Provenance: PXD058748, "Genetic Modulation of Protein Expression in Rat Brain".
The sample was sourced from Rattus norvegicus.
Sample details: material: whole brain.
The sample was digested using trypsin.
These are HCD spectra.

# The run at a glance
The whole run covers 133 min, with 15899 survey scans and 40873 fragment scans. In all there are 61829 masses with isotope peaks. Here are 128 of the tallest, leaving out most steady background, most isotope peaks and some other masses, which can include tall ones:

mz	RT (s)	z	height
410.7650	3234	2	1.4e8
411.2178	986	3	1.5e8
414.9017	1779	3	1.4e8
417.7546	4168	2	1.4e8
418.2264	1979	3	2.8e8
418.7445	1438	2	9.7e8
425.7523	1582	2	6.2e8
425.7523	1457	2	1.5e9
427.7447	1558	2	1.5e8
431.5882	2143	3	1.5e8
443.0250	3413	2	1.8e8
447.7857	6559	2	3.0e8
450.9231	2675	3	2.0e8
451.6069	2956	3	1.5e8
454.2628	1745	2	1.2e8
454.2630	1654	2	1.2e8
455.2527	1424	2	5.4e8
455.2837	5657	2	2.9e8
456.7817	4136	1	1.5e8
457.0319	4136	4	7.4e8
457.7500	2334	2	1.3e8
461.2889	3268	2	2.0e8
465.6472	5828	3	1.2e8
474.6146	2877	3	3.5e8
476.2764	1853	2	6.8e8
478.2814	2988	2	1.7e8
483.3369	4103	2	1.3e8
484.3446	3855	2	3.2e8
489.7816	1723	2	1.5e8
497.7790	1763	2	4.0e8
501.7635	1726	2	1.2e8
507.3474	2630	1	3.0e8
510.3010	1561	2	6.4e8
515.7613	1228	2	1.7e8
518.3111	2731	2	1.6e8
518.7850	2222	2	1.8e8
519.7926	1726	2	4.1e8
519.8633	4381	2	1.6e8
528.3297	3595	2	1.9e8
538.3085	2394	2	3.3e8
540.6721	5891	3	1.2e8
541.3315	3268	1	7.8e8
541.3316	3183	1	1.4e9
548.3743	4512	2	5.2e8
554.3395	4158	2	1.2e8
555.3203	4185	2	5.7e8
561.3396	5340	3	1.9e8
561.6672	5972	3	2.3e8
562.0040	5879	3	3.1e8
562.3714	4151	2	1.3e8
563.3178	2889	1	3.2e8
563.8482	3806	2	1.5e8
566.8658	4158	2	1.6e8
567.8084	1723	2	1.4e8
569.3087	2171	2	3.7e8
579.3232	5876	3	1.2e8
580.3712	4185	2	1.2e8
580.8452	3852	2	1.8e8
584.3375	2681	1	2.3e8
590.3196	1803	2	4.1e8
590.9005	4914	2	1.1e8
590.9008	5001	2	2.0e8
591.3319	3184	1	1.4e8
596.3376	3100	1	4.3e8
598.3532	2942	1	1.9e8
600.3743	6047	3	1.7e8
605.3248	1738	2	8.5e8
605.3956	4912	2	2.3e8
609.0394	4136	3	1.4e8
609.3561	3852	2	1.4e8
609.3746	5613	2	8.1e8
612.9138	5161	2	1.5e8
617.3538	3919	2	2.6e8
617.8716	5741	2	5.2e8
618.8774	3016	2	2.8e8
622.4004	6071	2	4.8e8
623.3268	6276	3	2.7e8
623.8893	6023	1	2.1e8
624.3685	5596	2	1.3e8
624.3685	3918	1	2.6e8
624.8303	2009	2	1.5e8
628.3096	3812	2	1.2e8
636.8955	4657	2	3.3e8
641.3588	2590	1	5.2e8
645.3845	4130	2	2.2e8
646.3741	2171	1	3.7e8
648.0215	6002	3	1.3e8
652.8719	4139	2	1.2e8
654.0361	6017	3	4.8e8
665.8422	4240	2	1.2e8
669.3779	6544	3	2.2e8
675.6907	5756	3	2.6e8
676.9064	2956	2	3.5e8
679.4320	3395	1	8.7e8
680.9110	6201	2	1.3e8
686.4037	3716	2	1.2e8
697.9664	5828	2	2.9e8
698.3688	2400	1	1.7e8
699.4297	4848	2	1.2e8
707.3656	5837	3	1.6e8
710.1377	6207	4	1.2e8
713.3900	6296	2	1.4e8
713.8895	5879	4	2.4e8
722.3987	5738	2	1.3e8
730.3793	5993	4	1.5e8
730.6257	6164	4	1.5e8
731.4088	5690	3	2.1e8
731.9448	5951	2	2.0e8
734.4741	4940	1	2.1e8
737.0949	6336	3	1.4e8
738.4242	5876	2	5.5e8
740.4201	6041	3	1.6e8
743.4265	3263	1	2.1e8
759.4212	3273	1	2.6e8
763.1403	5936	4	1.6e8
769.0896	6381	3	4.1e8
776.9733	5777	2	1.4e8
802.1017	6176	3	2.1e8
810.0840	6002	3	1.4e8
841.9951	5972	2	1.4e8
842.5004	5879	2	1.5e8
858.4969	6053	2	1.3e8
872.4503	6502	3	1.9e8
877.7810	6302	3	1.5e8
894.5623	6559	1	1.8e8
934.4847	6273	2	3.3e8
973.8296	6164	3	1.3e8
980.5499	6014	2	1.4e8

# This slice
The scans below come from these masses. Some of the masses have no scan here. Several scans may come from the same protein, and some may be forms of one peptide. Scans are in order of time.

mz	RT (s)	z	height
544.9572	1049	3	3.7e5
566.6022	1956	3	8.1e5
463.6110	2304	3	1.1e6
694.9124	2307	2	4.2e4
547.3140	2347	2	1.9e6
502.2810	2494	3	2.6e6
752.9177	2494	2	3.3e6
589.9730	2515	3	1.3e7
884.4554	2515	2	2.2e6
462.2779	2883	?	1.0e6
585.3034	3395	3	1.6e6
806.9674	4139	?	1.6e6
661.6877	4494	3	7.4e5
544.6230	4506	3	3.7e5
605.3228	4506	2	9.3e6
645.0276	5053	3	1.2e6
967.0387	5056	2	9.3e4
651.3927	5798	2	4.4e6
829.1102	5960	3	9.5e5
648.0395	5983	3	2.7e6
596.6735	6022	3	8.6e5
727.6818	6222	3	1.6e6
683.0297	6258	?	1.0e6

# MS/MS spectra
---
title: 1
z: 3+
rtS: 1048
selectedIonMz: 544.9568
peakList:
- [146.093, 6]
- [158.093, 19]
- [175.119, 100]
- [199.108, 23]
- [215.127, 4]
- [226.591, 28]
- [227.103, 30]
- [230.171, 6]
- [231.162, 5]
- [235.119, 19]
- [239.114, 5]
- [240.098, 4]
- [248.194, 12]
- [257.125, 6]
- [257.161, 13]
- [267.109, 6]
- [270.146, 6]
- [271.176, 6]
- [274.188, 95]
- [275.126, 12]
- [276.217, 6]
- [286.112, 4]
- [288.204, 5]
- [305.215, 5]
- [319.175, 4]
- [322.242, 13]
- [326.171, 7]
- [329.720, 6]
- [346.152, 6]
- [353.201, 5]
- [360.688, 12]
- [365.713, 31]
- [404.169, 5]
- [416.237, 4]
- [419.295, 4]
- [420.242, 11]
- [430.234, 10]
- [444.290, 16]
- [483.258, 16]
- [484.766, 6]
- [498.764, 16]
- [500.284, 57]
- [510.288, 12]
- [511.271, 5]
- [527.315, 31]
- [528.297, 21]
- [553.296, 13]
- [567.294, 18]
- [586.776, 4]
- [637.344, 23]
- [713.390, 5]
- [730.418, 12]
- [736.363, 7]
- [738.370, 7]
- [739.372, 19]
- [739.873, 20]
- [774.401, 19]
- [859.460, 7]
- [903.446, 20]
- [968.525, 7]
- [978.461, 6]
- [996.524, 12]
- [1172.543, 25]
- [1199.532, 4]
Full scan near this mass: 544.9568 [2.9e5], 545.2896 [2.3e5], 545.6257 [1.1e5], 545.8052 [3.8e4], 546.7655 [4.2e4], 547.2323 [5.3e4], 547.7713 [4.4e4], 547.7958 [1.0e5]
Call: (tmtpro)-RPGDEHHPEVR
Posterior probability: 0.99
From: Phospholysine phosphohistidine inorganic pyrophosphate phosphatase (Lhpp, Q5I0D5)
Ions assigned: 158.093: y(1)-NH3, 175.119: y(1), 199.108: int. PE-CO, 227.103: int. PE, 231.162: b(1)²⁺, 235.119: int. HP, 239.114: int. EH-CO, 257.161: y(2)-NH3, 267.109: int. EH, 271.176: b(2)-NH3²⁺, 274.188: y(2), 275.126: int. HH, 305.215: whole tag, 319.175: y(5)²⁺, 326.171: int. PEV, 365.713: b(4)²⁺, 404.169: int. EHH, 430.234: b(5)²⁺, 483.258: y(4)-NH3, 498.764: b(6)²⁺, 500.284: y(4), 567.294: b(7)²⁺, 586.776: y(10)²⁺, 637.344: y(5), 713.390: b(4)-NH3, 730.418: b(4), 774.401: y(6), 859.460: b(5), 903.446: y(7), 968.525: a(6), 996.524: b(6), 1172.543: y(10)

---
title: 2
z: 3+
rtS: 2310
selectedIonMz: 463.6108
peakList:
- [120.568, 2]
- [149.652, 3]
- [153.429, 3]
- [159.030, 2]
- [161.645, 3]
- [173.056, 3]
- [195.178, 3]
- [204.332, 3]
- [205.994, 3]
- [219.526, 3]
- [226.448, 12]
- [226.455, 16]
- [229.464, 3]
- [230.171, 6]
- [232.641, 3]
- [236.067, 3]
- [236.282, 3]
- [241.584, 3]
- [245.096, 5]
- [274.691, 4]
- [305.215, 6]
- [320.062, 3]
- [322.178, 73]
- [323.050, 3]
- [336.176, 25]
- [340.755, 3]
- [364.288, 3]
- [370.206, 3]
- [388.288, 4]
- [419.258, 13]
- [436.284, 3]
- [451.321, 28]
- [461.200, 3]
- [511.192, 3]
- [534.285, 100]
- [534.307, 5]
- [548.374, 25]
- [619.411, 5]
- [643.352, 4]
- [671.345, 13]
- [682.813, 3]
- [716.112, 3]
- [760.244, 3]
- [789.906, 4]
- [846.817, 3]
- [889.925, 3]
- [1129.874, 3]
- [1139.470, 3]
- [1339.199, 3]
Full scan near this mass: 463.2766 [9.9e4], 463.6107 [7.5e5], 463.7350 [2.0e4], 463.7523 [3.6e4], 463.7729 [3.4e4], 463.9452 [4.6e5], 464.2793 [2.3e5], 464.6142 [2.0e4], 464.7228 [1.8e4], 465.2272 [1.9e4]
Call: (tmtpro)-NDHVAPK(tmtpro)
Posterior probability: 0.98
From: Protein GOLM2 (Golm2, D3ZW58)
Ions assigned: 274.691: y(2)²⁺, 305.215: whole tag, 336.176: b(3)²⁺, 419.258: b(1), 451.321: y(1), 534.285: b(2), 548.374: y(2), 619.411: y(3), 643.352: a(3), 671.345: b(3)

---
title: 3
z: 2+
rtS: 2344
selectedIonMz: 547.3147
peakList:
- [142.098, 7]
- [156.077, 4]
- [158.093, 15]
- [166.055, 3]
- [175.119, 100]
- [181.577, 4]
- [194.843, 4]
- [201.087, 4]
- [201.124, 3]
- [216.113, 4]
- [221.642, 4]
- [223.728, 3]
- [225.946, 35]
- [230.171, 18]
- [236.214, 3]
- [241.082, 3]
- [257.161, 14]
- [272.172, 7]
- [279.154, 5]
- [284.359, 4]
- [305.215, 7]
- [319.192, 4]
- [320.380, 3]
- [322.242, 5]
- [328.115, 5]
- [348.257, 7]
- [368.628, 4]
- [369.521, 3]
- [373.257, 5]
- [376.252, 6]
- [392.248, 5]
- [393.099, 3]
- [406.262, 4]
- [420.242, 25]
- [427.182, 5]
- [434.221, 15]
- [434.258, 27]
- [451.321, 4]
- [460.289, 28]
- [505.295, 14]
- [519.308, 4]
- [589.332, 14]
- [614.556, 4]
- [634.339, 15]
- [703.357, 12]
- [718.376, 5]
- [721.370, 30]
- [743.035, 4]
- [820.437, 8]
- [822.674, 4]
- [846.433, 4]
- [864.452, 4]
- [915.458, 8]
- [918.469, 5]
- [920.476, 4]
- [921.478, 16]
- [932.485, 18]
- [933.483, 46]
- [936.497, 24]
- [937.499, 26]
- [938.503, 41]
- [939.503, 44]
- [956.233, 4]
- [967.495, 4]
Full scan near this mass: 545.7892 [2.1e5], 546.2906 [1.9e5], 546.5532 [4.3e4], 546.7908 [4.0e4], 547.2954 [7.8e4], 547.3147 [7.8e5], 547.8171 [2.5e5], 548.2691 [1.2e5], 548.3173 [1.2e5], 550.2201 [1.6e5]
Call: (tmtpro)-AEESVVR
Posterior probability: 0.98
From: Protein dispatched homolog 2 (Disp2, D3ZBZ6)
Ions assigned: 158.093: y(1)-NH3, 175.119: y(1), 221.642: y(4)-H2O²⁺, 257.161: y(2)-NH3, 305.215: whole tag, 348.257: a(1), 373.257: y(3), 376.252: b(1), 460.289: y(4), 505.295: b(2), 589.332: y(5), 634.339: b(3), 703.357: b(4)-H2O, 718.376: y(6), 721.370: b(4), 820.437: b(5)

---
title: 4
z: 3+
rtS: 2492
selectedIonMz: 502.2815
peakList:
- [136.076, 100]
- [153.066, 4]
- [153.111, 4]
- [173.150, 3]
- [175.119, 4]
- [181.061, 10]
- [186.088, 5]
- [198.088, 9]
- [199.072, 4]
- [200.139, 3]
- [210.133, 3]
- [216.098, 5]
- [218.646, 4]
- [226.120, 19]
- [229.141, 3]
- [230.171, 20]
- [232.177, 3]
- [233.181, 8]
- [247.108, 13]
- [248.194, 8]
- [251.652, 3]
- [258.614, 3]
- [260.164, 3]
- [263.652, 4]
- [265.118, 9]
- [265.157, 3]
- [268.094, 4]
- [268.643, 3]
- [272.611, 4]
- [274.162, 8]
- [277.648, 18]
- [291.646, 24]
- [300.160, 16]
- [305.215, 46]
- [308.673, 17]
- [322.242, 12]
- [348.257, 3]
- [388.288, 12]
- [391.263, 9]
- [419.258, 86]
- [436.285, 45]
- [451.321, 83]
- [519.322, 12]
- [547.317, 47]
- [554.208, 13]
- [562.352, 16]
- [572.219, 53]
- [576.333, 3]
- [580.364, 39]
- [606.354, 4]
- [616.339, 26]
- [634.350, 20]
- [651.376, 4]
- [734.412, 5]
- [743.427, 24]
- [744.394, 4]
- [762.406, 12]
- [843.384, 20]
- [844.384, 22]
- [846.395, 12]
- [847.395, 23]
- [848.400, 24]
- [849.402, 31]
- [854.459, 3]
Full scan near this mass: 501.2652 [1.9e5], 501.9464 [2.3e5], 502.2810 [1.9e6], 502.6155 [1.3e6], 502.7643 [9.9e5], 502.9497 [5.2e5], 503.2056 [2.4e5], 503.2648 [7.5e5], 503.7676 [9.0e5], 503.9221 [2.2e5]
Call: (tmtpro)-NQSQYEK(tmtpro)
Posterior probability: 0.99
From: Kinesin-like protein KIF21A (Kif21a, D3ZCG2)
Ions assigned: 136.076: Imm-Y, 198.088: int. QS-H2O, 216.098: int. QS, 305.215: whole tag, 391.263: a(1), 419.258: b(1), 451.321: y(1), 519.322: a(2), 547.317: b(2), 562.352: y(2)-H2O, 580.364: y(2), 606.354: a(3), 616.339: b(3)-H2O, 634.350: b(3), 734.412: a(4), 743.427: y(3), 744.394: b(4)-H2O, 762.406: b(4), 854.459: y(4)-NH3

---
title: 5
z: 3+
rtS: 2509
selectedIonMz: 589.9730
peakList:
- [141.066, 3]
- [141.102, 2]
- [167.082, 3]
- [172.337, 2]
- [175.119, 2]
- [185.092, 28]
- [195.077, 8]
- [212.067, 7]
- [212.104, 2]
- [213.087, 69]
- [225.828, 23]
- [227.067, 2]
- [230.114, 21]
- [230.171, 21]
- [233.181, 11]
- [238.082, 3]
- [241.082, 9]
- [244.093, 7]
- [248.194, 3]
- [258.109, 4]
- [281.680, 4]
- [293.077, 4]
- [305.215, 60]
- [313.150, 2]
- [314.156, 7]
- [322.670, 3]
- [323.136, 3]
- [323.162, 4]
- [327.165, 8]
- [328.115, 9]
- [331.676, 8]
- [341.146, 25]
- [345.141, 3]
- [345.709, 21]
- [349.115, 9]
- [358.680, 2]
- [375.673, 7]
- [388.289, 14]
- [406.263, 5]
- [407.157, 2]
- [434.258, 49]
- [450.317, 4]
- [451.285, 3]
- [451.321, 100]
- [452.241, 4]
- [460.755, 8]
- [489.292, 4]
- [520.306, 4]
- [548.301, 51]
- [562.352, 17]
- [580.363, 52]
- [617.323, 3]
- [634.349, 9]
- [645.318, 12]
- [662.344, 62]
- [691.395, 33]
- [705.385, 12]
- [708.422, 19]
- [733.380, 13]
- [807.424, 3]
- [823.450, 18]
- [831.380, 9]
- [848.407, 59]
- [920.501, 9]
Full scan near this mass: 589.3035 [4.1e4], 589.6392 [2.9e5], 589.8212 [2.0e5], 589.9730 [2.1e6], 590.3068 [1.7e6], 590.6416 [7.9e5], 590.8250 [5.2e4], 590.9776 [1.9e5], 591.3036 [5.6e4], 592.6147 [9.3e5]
Call: (tmtpro)-ENNADPDQEK(tmtpro)
Posterior probability: 0.99
From: Kinesin-like protein KIF21A (Kif21a, D3ZCG2)
Ions assigned: 185.092: int. DP-CO, 213.087: int. DP, 230.114: int. QE-CO, 244.093: int. DQ, 258.109: int. QE, 281.680: y(2)-H2O²⁺, 305.215: whole tag, 328.115: int. DPD, 341.146: int. PDQ, 345.709: y(3)-H2O²⁺, 406.263: a(1), 434.258: b(1), 451.321: y(1), 452.241: y(5)-NH3²⁺, 460.755: y(5)²⁺, 520.306: a(2), 548.301: b(2), 562.352: y(2)-H2O, 580.363: y(2), 634.349: a(3), 645.318: b(3)-NH3, 662.344: b(3), 691.395: y(3)-NH3, 705.385: a(4), 708.422: y(3), 733.380: b(4), 823.450: y(4), 831.380: b(5)-NH3, 848.407: b(5), 920.501: y(5)

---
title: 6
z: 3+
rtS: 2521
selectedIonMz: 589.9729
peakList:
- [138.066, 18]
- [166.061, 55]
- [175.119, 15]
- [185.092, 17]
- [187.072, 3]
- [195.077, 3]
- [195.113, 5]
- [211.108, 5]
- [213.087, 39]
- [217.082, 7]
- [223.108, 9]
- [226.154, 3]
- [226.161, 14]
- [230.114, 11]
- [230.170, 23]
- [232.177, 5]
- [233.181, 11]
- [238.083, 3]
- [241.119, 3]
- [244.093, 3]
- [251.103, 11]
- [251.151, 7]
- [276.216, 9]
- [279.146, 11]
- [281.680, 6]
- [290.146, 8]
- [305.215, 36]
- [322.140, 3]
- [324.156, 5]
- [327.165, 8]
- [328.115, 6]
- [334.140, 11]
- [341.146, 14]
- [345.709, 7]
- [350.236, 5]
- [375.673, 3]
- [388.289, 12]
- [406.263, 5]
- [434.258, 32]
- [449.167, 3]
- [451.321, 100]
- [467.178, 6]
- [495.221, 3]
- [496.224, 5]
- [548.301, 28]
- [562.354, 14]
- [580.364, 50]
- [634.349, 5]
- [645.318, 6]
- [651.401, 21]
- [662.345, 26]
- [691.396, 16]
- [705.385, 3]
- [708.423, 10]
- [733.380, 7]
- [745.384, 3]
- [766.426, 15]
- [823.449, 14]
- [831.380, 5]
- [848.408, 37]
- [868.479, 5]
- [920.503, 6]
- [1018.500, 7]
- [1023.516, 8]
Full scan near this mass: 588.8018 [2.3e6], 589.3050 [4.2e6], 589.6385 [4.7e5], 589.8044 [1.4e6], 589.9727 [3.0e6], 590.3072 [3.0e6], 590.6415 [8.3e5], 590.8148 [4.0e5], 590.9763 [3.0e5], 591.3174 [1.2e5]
Same precursor as scan 5 and at about the same time. Shared peaks include scan 5's b(3), b(4), b(5), y(1), y(2), y(3), y(4) and y(5).
Call: (tmtpro)-ENNADPDQEK(tmtpro)
Posterior probability: 0.99
From: Kinesin-like protein KIF21A (Kif21a, D3ZCG2)
Ions assigned: 185.092: int. DP-CO, 187.072: int. AD, 213.087: int. DP, 244.093: int. DQ, 281.680: y(2)-H2O²⁺, 305.215: whole tag, 328.115: int. DPD, 341.146: int. PDQ, 345.709: y(3)-H2O²⁺, 406.263: a(1), 434.258: b(1), 451.321: y(1), 548.301: b(2), 562.354: y(2)-H2O, 580.364: y(2), 634.349: a(3), 645.318: b(3)-NH3, 662.345: b(3), 691.396: y(3)-NH3, 705.385: a(4), 708.423: y(3), 733.380: b(4), 823.449: y(4), 831.380: b(5)-NH3, 848.408: b(5), 920.503: y(5), 1018.500: y(6)-NH3

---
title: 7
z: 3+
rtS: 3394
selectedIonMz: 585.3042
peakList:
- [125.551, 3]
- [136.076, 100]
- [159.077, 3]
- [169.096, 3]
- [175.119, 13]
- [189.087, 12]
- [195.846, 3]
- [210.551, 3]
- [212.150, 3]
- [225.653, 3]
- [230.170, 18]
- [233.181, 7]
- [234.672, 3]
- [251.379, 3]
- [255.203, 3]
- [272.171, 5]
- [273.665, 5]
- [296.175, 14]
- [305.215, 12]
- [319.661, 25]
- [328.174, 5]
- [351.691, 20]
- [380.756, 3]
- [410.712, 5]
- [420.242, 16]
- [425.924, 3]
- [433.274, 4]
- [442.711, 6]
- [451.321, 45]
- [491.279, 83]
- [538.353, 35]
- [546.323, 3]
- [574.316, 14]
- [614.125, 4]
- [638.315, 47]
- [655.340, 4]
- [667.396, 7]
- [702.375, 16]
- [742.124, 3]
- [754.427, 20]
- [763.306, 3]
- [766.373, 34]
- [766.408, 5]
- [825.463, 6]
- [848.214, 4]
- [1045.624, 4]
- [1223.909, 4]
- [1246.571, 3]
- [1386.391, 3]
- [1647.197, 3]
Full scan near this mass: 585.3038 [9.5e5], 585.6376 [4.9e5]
Call: (tmtpro)-DAM(ox)QYASESK(tmtpro)
Posterior probability: 0.99
From: Clathrin heavy chain 1 (Cltc, P11442)
Ions assigned: 136.076: Imm-Y, 159.077: int. AS, 305.215: whole tag, 420.242: b(1), 451.321: y(1), 491.279: b(2), 538.353: y(2), 574.316: b(3)-CH4SO, 638.315: b(3), 667.396: y(3), 702.375: b(4)-CH4SO, 754.427: y(4), 766.373: b(4), 825.463: y(5)

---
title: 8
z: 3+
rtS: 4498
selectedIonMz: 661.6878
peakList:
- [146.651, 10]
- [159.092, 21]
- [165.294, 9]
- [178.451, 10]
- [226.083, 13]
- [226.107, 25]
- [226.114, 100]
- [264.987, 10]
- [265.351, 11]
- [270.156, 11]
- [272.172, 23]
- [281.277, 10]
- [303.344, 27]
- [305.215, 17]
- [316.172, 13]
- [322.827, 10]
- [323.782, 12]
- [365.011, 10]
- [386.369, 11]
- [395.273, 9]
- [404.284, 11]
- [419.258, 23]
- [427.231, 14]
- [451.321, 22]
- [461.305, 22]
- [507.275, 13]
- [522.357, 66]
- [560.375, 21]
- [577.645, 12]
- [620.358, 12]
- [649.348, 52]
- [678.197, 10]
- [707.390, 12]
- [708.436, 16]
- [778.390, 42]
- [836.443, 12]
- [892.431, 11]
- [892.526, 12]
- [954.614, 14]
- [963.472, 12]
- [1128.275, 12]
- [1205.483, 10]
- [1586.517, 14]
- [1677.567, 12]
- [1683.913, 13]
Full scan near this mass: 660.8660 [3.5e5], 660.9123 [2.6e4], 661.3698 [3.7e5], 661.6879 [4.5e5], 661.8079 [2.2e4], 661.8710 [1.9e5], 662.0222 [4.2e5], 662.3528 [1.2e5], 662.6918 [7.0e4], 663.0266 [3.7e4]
Call: (tmtpro)-NTEENAQPSWAK(tmtpro)
Posterior probability: 0.99
From: Membrane-bound glycerophospholipid O-acyltransferase 2 (Mboat2, Q3T1J2)
Ions assigned: 159.092: Imm-W, 305.215: whole tag, 419.258: b(1), 451.321: y(1), 522.357: y(2), 649.348: b(3), 708.436: y(3), 778.390: b(4), 892.431: b(5), 892.526: y(5), 963.472: b(6)

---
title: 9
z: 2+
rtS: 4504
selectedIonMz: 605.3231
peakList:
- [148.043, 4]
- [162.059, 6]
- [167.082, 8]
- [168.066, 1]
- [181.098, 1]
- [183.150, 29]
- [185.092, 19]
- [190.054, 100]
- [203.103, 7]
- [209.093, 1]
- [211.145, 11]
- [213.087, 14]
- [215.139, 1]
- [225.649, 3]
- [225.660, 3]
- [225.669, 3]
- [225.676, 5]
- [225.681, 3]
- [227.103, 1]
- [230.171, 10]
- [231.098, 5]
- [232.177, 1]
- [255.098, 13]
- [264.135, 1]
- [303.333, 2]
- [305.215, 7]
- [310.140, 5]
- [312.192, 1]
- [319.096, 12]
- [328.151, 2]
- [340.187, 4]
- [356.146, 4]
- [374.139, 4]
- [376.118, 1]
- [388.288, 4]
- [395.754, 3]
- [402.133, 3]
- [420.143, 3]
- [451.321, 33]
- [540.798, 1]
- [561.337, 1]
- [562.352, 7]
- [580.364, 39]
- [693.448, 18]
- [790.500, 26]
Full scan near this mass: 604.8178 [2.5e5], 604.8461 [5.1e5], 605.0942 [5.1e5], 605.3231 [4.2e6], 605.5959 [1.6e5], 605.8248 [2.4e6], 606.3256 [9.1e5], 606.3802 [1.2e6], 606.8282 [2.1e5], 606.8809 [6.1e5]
Call: (ac)-M(ox)ETPLEK(tmtpro)
Posterior probability: 0.99
From: Protein S100-A5 (S100a5, P63083)
Ions assigned: 162.059: a(1), 183.150: int. PL-CO, 190.054: b(1), 203.103: int. ET-CO, 211.145: int. PL, 213.087: int. ET-H2O, 231.098: int. ET, 255.098: b(2)-CH4SO, 305.215: whole tag, 310.140: int. ETP-H2O, 312.192: int. TPL, 319.096: b(2), 328.151: int. ETP, 340.187: int. PLE, 356.146: b(3)-CH4SO, 395.754: y(4)²⁺, 402.133: b(3)-H2O, 420.143: b(3), 451.321: y(1), 562.352: y(2)-H2O, 580.364: y(2), 693.448: y(3), 790.500: y(4)

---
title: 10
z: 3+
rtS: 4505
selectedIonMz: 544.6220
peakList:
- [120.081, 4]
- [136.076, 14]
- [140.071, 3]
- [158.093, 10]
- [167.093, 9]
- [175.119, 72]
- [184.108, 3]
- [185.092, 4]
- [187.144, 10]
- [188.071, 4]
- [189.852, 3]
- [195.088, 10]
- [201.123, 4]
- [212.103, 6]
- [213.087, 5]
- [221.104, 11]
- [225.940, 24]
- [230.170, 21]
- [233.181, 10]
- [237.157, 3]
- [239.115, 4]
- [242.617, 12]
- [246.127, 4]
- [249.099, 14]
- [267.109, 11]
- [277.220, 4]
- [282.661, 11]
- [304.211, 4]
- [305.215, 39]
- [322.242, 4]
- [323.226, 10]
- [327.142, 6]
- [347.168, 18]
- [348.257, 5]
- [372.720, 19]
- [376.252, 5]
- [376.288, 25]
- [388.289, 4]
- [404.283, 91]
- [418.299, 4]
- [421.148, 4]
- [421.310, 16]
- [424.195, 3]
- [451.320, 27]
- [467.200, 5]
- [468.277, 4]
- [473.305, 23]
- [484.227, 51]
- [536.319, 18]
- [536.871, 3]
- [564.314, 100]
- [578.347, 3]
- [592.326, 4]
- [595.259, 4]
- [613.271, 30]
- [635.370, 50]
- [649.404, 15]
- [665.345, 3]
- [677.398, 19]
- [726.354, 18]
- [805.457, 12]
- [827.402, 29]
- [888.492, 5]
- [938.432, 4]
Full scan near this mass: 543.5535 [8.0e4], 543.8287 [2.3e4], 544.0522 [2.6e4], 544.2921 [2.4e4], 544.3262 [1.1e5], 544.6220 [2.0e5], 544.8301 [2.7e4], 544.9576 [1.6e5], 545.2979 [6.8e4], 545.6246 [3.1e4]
Call: (tmtpro)-VC(cam)LQTIEHGDR
Posterior probability: 0.99
From: E3 ubiquitin-protein ligase RNF123 (Rnf123, D3ZXK7)
Ions assigned: 158.093: y(1)-NH3, 167.093: int. HG-CO, 175.119: y(1), 195.088: int. HG, 239.115: int. EH-CO, 242.617: y(4)²⁺, 249.099: int. EH-H2O, 267.109: int. EH, 305.215: whole tag, 347.168: y(3), 376.288: a(1), 404.283: b(1), 467.200: y(4)-NH3, 484.227: y(4), 536.319: a(2), 564.314: b(2), 595.259: y(5)-H2O, 613.271: y(5), 649.404: a(3), 677.398: b(3), 726.354: y(6), 805.457: b(4), 827.402: y(7), 888.492: b(5)-H2O, 938.432: y(8)-NH3

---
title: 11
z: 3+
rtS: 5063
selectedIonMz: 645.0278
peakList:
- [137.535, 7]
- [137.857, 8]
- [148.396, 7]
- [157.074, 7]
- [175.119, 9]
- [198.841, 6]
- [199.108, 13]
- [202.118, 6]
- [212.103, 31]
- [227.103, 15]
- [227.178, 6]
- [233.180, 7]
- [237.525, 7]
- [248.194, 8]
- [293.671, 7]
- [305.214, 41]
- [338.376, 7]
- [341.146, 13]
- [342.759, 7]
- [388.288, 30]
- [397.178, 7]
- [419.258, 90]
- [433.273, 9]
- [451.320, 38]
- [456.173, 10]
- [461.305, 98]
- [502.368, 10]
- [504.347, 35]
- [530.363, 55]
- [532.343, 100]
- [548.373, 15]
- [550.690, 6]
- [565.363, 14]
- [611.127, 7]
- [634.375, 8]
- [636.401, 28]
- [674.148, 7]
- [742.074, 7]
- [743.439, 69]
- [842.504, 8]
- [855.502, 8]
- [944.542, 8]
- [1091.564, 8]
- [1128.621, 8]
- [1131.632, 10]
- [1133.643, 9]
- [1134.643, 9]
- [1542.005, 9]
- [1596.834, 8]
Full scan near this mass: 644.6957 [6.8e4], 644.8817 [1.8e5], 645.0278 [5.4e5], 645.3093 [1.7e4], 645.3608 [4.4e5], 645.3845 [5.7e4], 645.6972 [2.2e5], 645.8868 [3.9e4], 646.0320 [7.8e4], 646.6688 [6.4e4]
Call: (tmtpro)-NIPNVPENDANK(tmtpro)
Posterior probability: 0.99
From: Protein GOLM2 (Golm2, D3ZW58)
Ions assigned: 199.108: int. PE-CO, 212.103: int. PN, 227.103: int. PE, 305.214: whole tag, 341.146: int. PEN, 419.258: b(1), 451.320: y(1), 456.173: int. PEND, 504.347: a(2), 532.343: b(2), 565.363: y(2), 636.401: y(3), 743.439: b(4), 842.504: b(5), 1091.564: y(7)

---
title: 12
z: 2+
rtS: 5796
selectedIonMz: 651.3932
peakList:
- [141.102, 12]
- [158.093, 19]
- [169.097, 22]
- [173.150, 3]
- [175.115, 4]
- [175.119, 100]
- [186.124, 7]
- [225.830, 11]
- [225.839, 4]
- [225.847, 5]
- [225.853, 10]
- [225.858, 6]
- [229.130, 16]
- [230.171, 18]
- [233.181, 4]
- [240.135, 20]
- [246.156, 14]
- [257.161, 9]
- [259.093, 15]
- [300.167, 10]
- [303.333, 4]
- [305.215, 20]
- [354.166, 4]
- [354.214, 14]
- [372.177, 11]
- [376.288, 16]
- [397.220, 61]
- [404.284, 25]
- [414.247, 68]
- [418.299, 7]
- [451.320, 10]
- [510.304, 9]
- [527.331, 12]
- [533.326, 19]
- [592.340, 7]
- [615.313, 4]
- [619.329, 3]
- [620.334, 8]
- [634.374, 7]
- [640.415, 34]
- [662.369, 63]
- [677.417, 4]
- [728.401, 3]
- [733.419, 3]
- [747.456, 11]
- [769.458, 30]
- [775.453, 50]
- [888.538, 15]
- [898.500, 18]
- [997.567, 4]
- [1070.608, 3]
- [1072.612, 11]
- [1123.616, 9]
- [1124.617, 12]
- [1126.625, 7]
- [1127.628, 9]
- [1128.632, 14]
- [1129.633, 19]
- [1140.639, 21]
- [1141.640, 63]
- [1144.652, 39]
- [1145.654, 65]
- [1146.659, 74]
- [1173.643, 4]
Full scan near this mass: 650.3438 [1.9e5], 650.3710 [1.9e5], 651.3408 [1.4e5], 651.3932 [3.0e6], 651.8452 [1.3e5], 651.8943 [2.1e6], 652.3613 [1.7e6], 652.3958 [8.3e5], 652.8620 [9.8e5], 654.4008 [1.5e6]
Call: (tmtpro)-VEEIIPAAR
Posterior probability: 0.99
From: ubiquitinyl hydrolase 1 (Usp24, A0A8I6A2B7)
Ions assigned: 141.102: int. PA-CO, 158.093: y(1)-NH3, 169.097: int. PA, 175.119: y(1), 229.130: y(2)-NH3, 240.135: int. PAA, 246.156: y(2), 259.093: int. EE, 300.167: y(3)-NH3, 305.215: whole tag, 354.166: int. EEI-H2O, 372.177: int. EEI, 376.288: a(1), 397.220: y(4)-NH3, 404.284: b(1), 414.247: y(4), 510.304: y(5)-NH3, 527.331: y(5), 533.326: b(2), 634.374: a(3), 640.415: y(6), 662.369: b(3), 747.456: a(4), 769.458: y(7), 775.453: b(4), 888.538: b(5), 898.500: y(8)

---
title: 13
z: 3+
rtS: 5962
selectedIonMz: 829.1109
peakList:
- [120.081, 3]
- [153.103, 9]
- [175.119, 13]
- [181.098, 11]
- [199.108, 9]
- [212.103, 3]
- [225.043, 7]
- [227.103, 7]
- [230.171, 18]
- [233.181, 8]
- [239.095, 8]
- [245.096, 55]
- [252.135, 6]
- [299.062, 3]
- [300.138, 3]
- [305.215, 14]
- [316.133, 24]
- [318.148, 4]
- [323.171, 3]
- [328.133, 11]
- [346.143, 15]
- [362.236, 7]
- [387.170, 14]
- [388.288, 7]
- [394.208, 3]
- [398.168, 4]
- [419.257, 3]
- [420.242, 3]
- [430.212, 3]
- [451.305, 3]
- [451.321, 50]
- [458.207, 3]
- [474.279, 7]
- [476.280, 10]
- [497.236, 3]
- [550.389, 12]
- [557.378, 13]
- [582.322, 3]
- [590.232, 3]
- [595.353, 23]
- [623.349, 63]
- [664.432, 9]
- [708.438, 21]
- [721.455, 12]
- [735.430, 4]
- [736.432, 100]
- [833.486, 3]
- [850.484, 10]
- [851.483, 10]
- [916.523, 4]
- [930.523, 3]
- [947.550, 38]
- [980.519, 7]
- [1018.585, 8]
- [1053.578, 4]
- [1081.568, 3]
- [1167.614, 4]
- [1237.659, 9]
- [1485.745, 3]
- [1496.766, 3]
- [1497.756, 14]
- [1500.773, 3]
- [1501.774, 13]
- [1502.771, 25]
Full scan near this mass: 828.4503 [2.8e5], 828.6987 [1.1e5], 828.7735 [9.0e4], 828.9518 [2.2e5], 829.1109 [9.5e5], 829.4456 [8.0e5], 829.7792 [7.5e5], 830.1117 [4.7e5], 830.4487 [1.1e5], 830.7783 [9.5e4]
Call: (tmtpro)-GGGFLPM(ox)TPM(ox)AAAPEGNVK(tmtpro)
Posterior probability: 0.99
From: Inositol 1,4,5-trisphosphate-gated calcium channel ITPR1 (Itpr1, P29994)
Ions assigned: 120.081: Imm-F, 181.098: int. TP-H2O, 199.108: int. TP, 227.103: int. PE, 245.096: int. PM(ox), 305.215: whole tag, 316.133: int. PM(ox)A, 328.133: int. PM(ox)T-H2O, 346.143: int. PM(ox)T, 362.236: b(1), 387.170: int. PM(ox)AA, 398.168: int. PEGN, 419.257: b(2), 451.321: y(1), 458.207: int. PM(ox)AAA, 474.279: y(6)²⁺, 476.280: b(3), 497.236: int. PEGNV, 550.389: y(2), 590.232: int. PM(ox)TPM(ox), 595.353: a(4), 623.349: b(4), 664.432: y(3), 708.438: a(5), 721.455: y(4), 736.432: b(5), 833.486: b(6), 916.523: b(7)-CH4SO, 930.523: y(6)-NH3, 947.550: y(6), 980.519: b(7), 1018.585: y(7), 1053.578: a(8), 1081.568: b(8)

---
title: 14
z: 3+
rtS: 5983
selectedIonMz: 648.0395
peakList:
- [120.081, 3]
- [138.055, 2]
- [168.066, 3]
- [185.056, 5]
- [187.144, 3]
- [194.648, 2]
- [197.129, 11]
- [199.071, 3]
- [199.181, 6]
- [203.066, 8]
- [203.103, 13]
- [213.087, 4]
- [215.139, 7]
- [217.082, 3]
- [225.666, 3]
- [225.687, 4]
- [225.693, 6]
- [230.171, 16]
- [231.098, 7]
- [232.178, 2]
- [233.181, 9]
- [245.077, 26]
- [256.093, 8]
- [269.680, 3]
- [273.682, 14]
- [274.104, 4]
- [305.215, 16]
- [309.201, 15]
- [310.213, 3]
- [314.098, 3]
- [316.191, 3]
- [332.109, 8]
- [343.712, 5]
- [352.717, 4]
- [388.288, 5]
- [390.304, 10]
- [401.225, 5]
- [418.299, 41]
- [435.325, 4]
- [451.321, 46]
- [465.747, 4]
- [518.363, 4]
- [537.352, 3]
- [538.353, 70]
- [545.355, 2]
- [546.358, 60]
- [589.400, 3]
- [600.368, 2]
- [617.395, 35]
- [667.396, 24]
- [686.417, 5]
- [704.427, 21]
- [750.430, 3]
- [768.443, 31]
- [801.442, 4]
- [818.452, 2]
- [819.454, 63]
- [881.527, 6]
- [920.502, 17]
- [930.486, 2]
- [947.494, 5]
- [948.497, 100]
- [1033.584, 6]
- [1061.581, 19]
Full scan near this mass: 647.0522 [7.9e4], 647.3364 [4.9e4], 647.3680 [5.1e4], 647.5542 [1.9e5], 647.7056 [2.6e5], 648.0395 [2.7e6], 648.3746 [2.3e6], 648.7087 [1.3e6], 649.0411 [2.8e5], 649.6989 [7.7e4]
Call: (tmtpro)-LQASDELLTESK(tmtpro)
Posterior probability: 0.99
From: RAD50-interacting protein 1 (Rint1, A0A8I5ZVY6)
Ions assigned: 185.056: int. SD-H2O, 187.144: int. LT-CO, 197.129: int. LT-H2O, 199.071: int. ES-H2O, 203.066: int. SD, 203.103: int. TE-CO, 213.087: int. TE-H2O, 215.139: int. LT, 217.082: int. ES, 231.098: int. TE, 245.077: int. DE, 256.093: int. ASD-H2O, 269.680: y(2)²⁺, 274.104: int. ASD, 305.215: whole tag, 314.098: int. SDE-H2O, 332.109: int. SDE, 390.304: a(1), 418.299: b(1), 451.321: y(1), 518.363: a(2), 538.353: y(2), 546.358: b(2), 589.400: a(3), 600.368: b(3)-NH3, 617.395: b(3), 667.396: y(3), 686.417: b(4)-H2O, 704.427: b(4), 750.430: y(4)-H2O, 768.443: y(4), 801.442: b(5)-H2O, 819.454: b(5), 881.527: y(5), 920.502: a(6), 930.486: b(6)-H2O, 948.497: b(6), 1033.584: a(7), 1061.581: b(7)

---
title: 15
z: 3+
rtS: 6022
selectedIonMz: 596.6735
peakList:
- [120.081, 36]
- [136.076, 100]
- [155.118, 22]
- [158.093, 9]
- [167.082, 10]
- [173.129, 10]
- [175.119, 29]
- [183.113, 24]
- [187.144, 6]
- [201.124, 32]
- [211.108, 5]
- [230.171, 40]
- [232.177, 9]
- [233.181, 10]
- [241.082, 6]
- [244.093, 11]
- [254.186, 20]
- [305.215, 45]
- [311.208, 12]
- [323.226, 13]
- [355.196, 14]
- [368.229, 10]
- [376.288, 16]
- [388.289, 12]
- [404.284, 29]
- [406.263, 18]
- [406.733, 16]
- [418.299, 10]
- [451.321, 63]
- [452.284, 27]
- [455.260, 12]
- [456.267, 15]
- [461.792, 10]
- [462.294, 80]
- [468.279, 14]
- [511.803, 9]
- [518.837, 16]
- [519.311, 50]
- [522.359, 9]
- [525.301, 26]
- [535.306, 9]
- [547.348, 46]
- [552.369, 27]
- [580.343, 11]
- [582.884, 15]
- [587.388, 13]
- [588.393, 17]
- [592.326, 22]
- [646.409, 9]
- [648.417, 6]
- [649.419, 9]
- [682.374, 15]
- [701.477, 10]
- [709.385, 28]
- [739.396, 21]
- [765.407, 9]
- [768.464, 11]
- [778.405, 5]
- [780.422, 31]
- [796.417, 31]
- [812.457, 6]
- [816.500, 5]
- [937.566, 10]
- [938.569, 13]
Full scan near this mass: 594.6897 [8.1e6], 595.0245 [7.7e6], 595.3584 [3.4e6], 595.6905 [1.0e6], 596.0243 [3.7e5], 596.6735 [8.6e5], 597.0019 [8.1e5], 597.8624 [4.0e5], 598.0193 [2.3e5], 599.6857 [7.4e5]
Call: (tmtpro)-FQEAVEEVTK(tmtpro)
Posterior probability: 0.99
From: Endoplasmic reticulum mannosyl-oligosaccharide 1,2-alpha-mannosidase (Man1b1, B2GUY0)
Ions assigned: 120.081: Imm-F, 305.215: whole tag, 451.321: y(1), 452.284: b(1), 552.369: y(2), 580.343: b(2), 709.385: b(3), 780.422: b(4)

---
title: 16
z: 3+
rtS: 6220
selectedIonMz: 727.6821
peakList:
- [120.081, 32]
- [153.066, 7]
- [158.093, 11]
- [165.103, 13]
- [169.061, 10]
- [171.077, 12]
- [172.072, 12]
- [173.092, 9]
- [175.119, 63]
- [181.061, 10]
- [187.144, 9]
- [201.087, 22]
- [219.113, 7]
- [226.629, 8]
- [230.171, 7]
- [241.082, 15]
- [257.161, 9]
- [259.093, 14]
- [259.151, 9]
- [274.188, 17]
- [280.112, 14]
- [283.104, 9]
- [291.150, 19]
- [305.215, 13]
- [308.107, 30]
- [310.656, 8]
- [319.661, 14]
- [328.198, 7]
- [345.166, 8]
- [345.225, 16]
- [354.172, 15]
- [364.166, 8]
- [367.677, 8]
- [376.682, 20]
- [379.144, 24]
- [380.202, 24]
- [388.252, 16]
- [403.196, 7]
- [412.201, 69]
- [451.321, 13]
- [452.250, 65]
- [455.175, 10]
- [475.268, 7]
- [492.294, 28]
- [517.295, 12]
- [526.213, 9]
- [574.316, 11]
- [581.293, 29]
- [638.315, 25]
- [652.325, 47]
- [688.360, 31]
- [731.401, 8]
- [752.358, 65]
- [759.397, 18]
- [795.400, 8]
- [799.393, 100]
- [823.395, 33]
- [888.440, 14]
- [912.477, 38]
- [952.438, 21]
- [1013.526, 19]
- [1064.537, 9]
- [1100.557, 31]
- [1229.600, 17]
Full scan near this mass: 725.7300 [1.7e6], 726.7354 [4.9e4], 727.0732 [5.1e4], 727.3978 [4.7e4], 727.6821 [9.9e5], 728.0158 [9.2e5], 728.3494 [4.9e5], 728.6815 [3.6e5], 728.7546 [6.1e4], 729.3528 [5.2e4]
Call: (tmtpro)-M(ox)EGNAEESTLFC(cam)FAVR
Posterior probability: 0.99
From: Clathrin heavy chain 1 (Cltc, P11442)
Ions assigned: 120.081: Imm-F, 158.093: y(1)-NH3, 172.072: int. GN, 173.092: int. AE-CO, 175.119: y(1), 201.087: int. AE, 219.113: int. FA, 241.082: int. EE-H2O, 257.161: y(2)-NH3, 259.093: int. EE, 274.188: y(2), 280.112: int. FC(cam)-CO, 305.215: whole tag, 308.107: int. FC(cam), 328.198: y(3)-NH3, 345.225: y(3), 379.144: int. C(cam)FA, 452.250: b(1), 455.175: int. FC(cam)F, 475.268: y(4)-NH3, 492.294: y(4), 517.295: b(2)-CH4SO, 526.213: int. FC(cam)FA, 574.316: b(3)-CH4SO, 581.293: b(2), 638.315: b(3), 652.325: y(5), 688.360: b(4)-CH4SO, 752.358: b(4), 759.397: b(5)-CH4SO, 795.400: a(5), 799.393: y(6), 823.395: b(5), 888.440: b(6)-CH4SO, 912.477: y(7), 952.438: b(6), 1013.526: y(8), 1100.557: y(9), 1229.600: y(10)

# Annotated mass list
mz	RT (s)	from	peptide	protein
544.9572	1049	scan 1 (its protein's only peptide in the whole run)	(tmtpro)-RPGDEHHPEVR	Lhpp (rests on one peptide)
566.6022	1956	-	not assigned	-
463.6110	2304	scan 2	(tmtpro)-NDHVAPK(tmtpro)	Golm2
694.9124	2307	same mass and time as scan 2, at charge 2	(tmtpro)-NDHVAPK(tmtpro)	Golm2
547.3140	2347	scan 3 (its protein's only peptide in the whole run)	(tmtpro)-AEESVVR	Disp2 (rests on one peptide)
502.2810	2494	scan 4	(tmtpro)-NQSQYEK(tmtpro)	Kif21a
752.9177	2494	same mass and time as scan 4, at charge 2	(tmtpro)-NQSQYEK(tmtpro)	Kif21a
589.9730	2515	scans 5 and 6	(tmtpro)-ENNADPDQEK(tmtpro)	Kif21a
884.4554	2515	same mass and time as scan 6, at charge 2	(tmtpro)-ENNADPDQEK(tmtpro)	Kif21a
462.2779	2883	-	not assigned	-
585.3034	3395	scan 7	(tmtpro)-DAM(ox)QYASESK(tmtpro)	Cltc
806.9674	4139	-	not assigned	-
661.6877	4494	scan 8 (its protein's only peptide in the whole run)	(tmtpro)-NTEENAQPSWAK(tmtpro)	Mboat2 (rests on one peptide)
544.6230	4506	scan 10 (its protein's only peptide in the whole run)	(tmtpro)-VC(cam)LQTIEHGDR	Rnf123 (rests on one peptide)
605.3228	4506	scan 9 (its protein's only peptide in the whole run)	(ac)-M(ox)ETPLEK(tmtpro)	S100a5 (rests on one peptide)
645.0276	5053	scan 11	(tmtpro)-NIPNVPENDANK(tmtpro)	Golm2
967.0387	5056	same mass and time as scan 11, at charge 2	(tmtpro)-NIPNVPENDANK(tmtpro)	Golm2
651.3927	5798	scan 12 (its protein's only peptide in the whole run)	(tmtpro)-VEEIIPAAR	Usp24 (rests on one peptide)
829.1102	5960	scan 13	(tmtpro)-GGGFLPM(ox)TPM(ox)AAAPEGNVK(tmtpro)	Itpr1
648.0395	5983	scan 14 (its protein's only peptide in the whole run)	(tmtpro)-LQASDELLTESK(tmtpro)	Rint1 (rests on one peptide)
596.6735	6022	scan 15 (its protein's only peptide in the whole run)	(tmtpro)-FQEAVEEVTK(tmtpro)	Man1b1 (rests on one peptide)
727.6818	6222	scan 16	(tmtpro)-M(ox)EGNAEESTLFC(cam)FAVR	Cltc
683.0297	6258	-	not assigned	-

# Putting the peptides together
- Scans 2 and 11: 2 peptides of Protein GOLM2 (Golm2, D3ZW58). These scans cover residues 208-226 of its 435 residues.
- Scans 4, 5 and 6: 2 peptides of Kinesin-like protein KIF21A (Kif21a, D3ZCG2). These scans cover residues 576-585 and 750-756 of its 1672 residues.
- Scans 7 and 16: 2 peptides of Clathrin heavy chain 1 (Cltc, P11442). These scans cover residues 206-221 and 1536-1545 of its 1675 residues.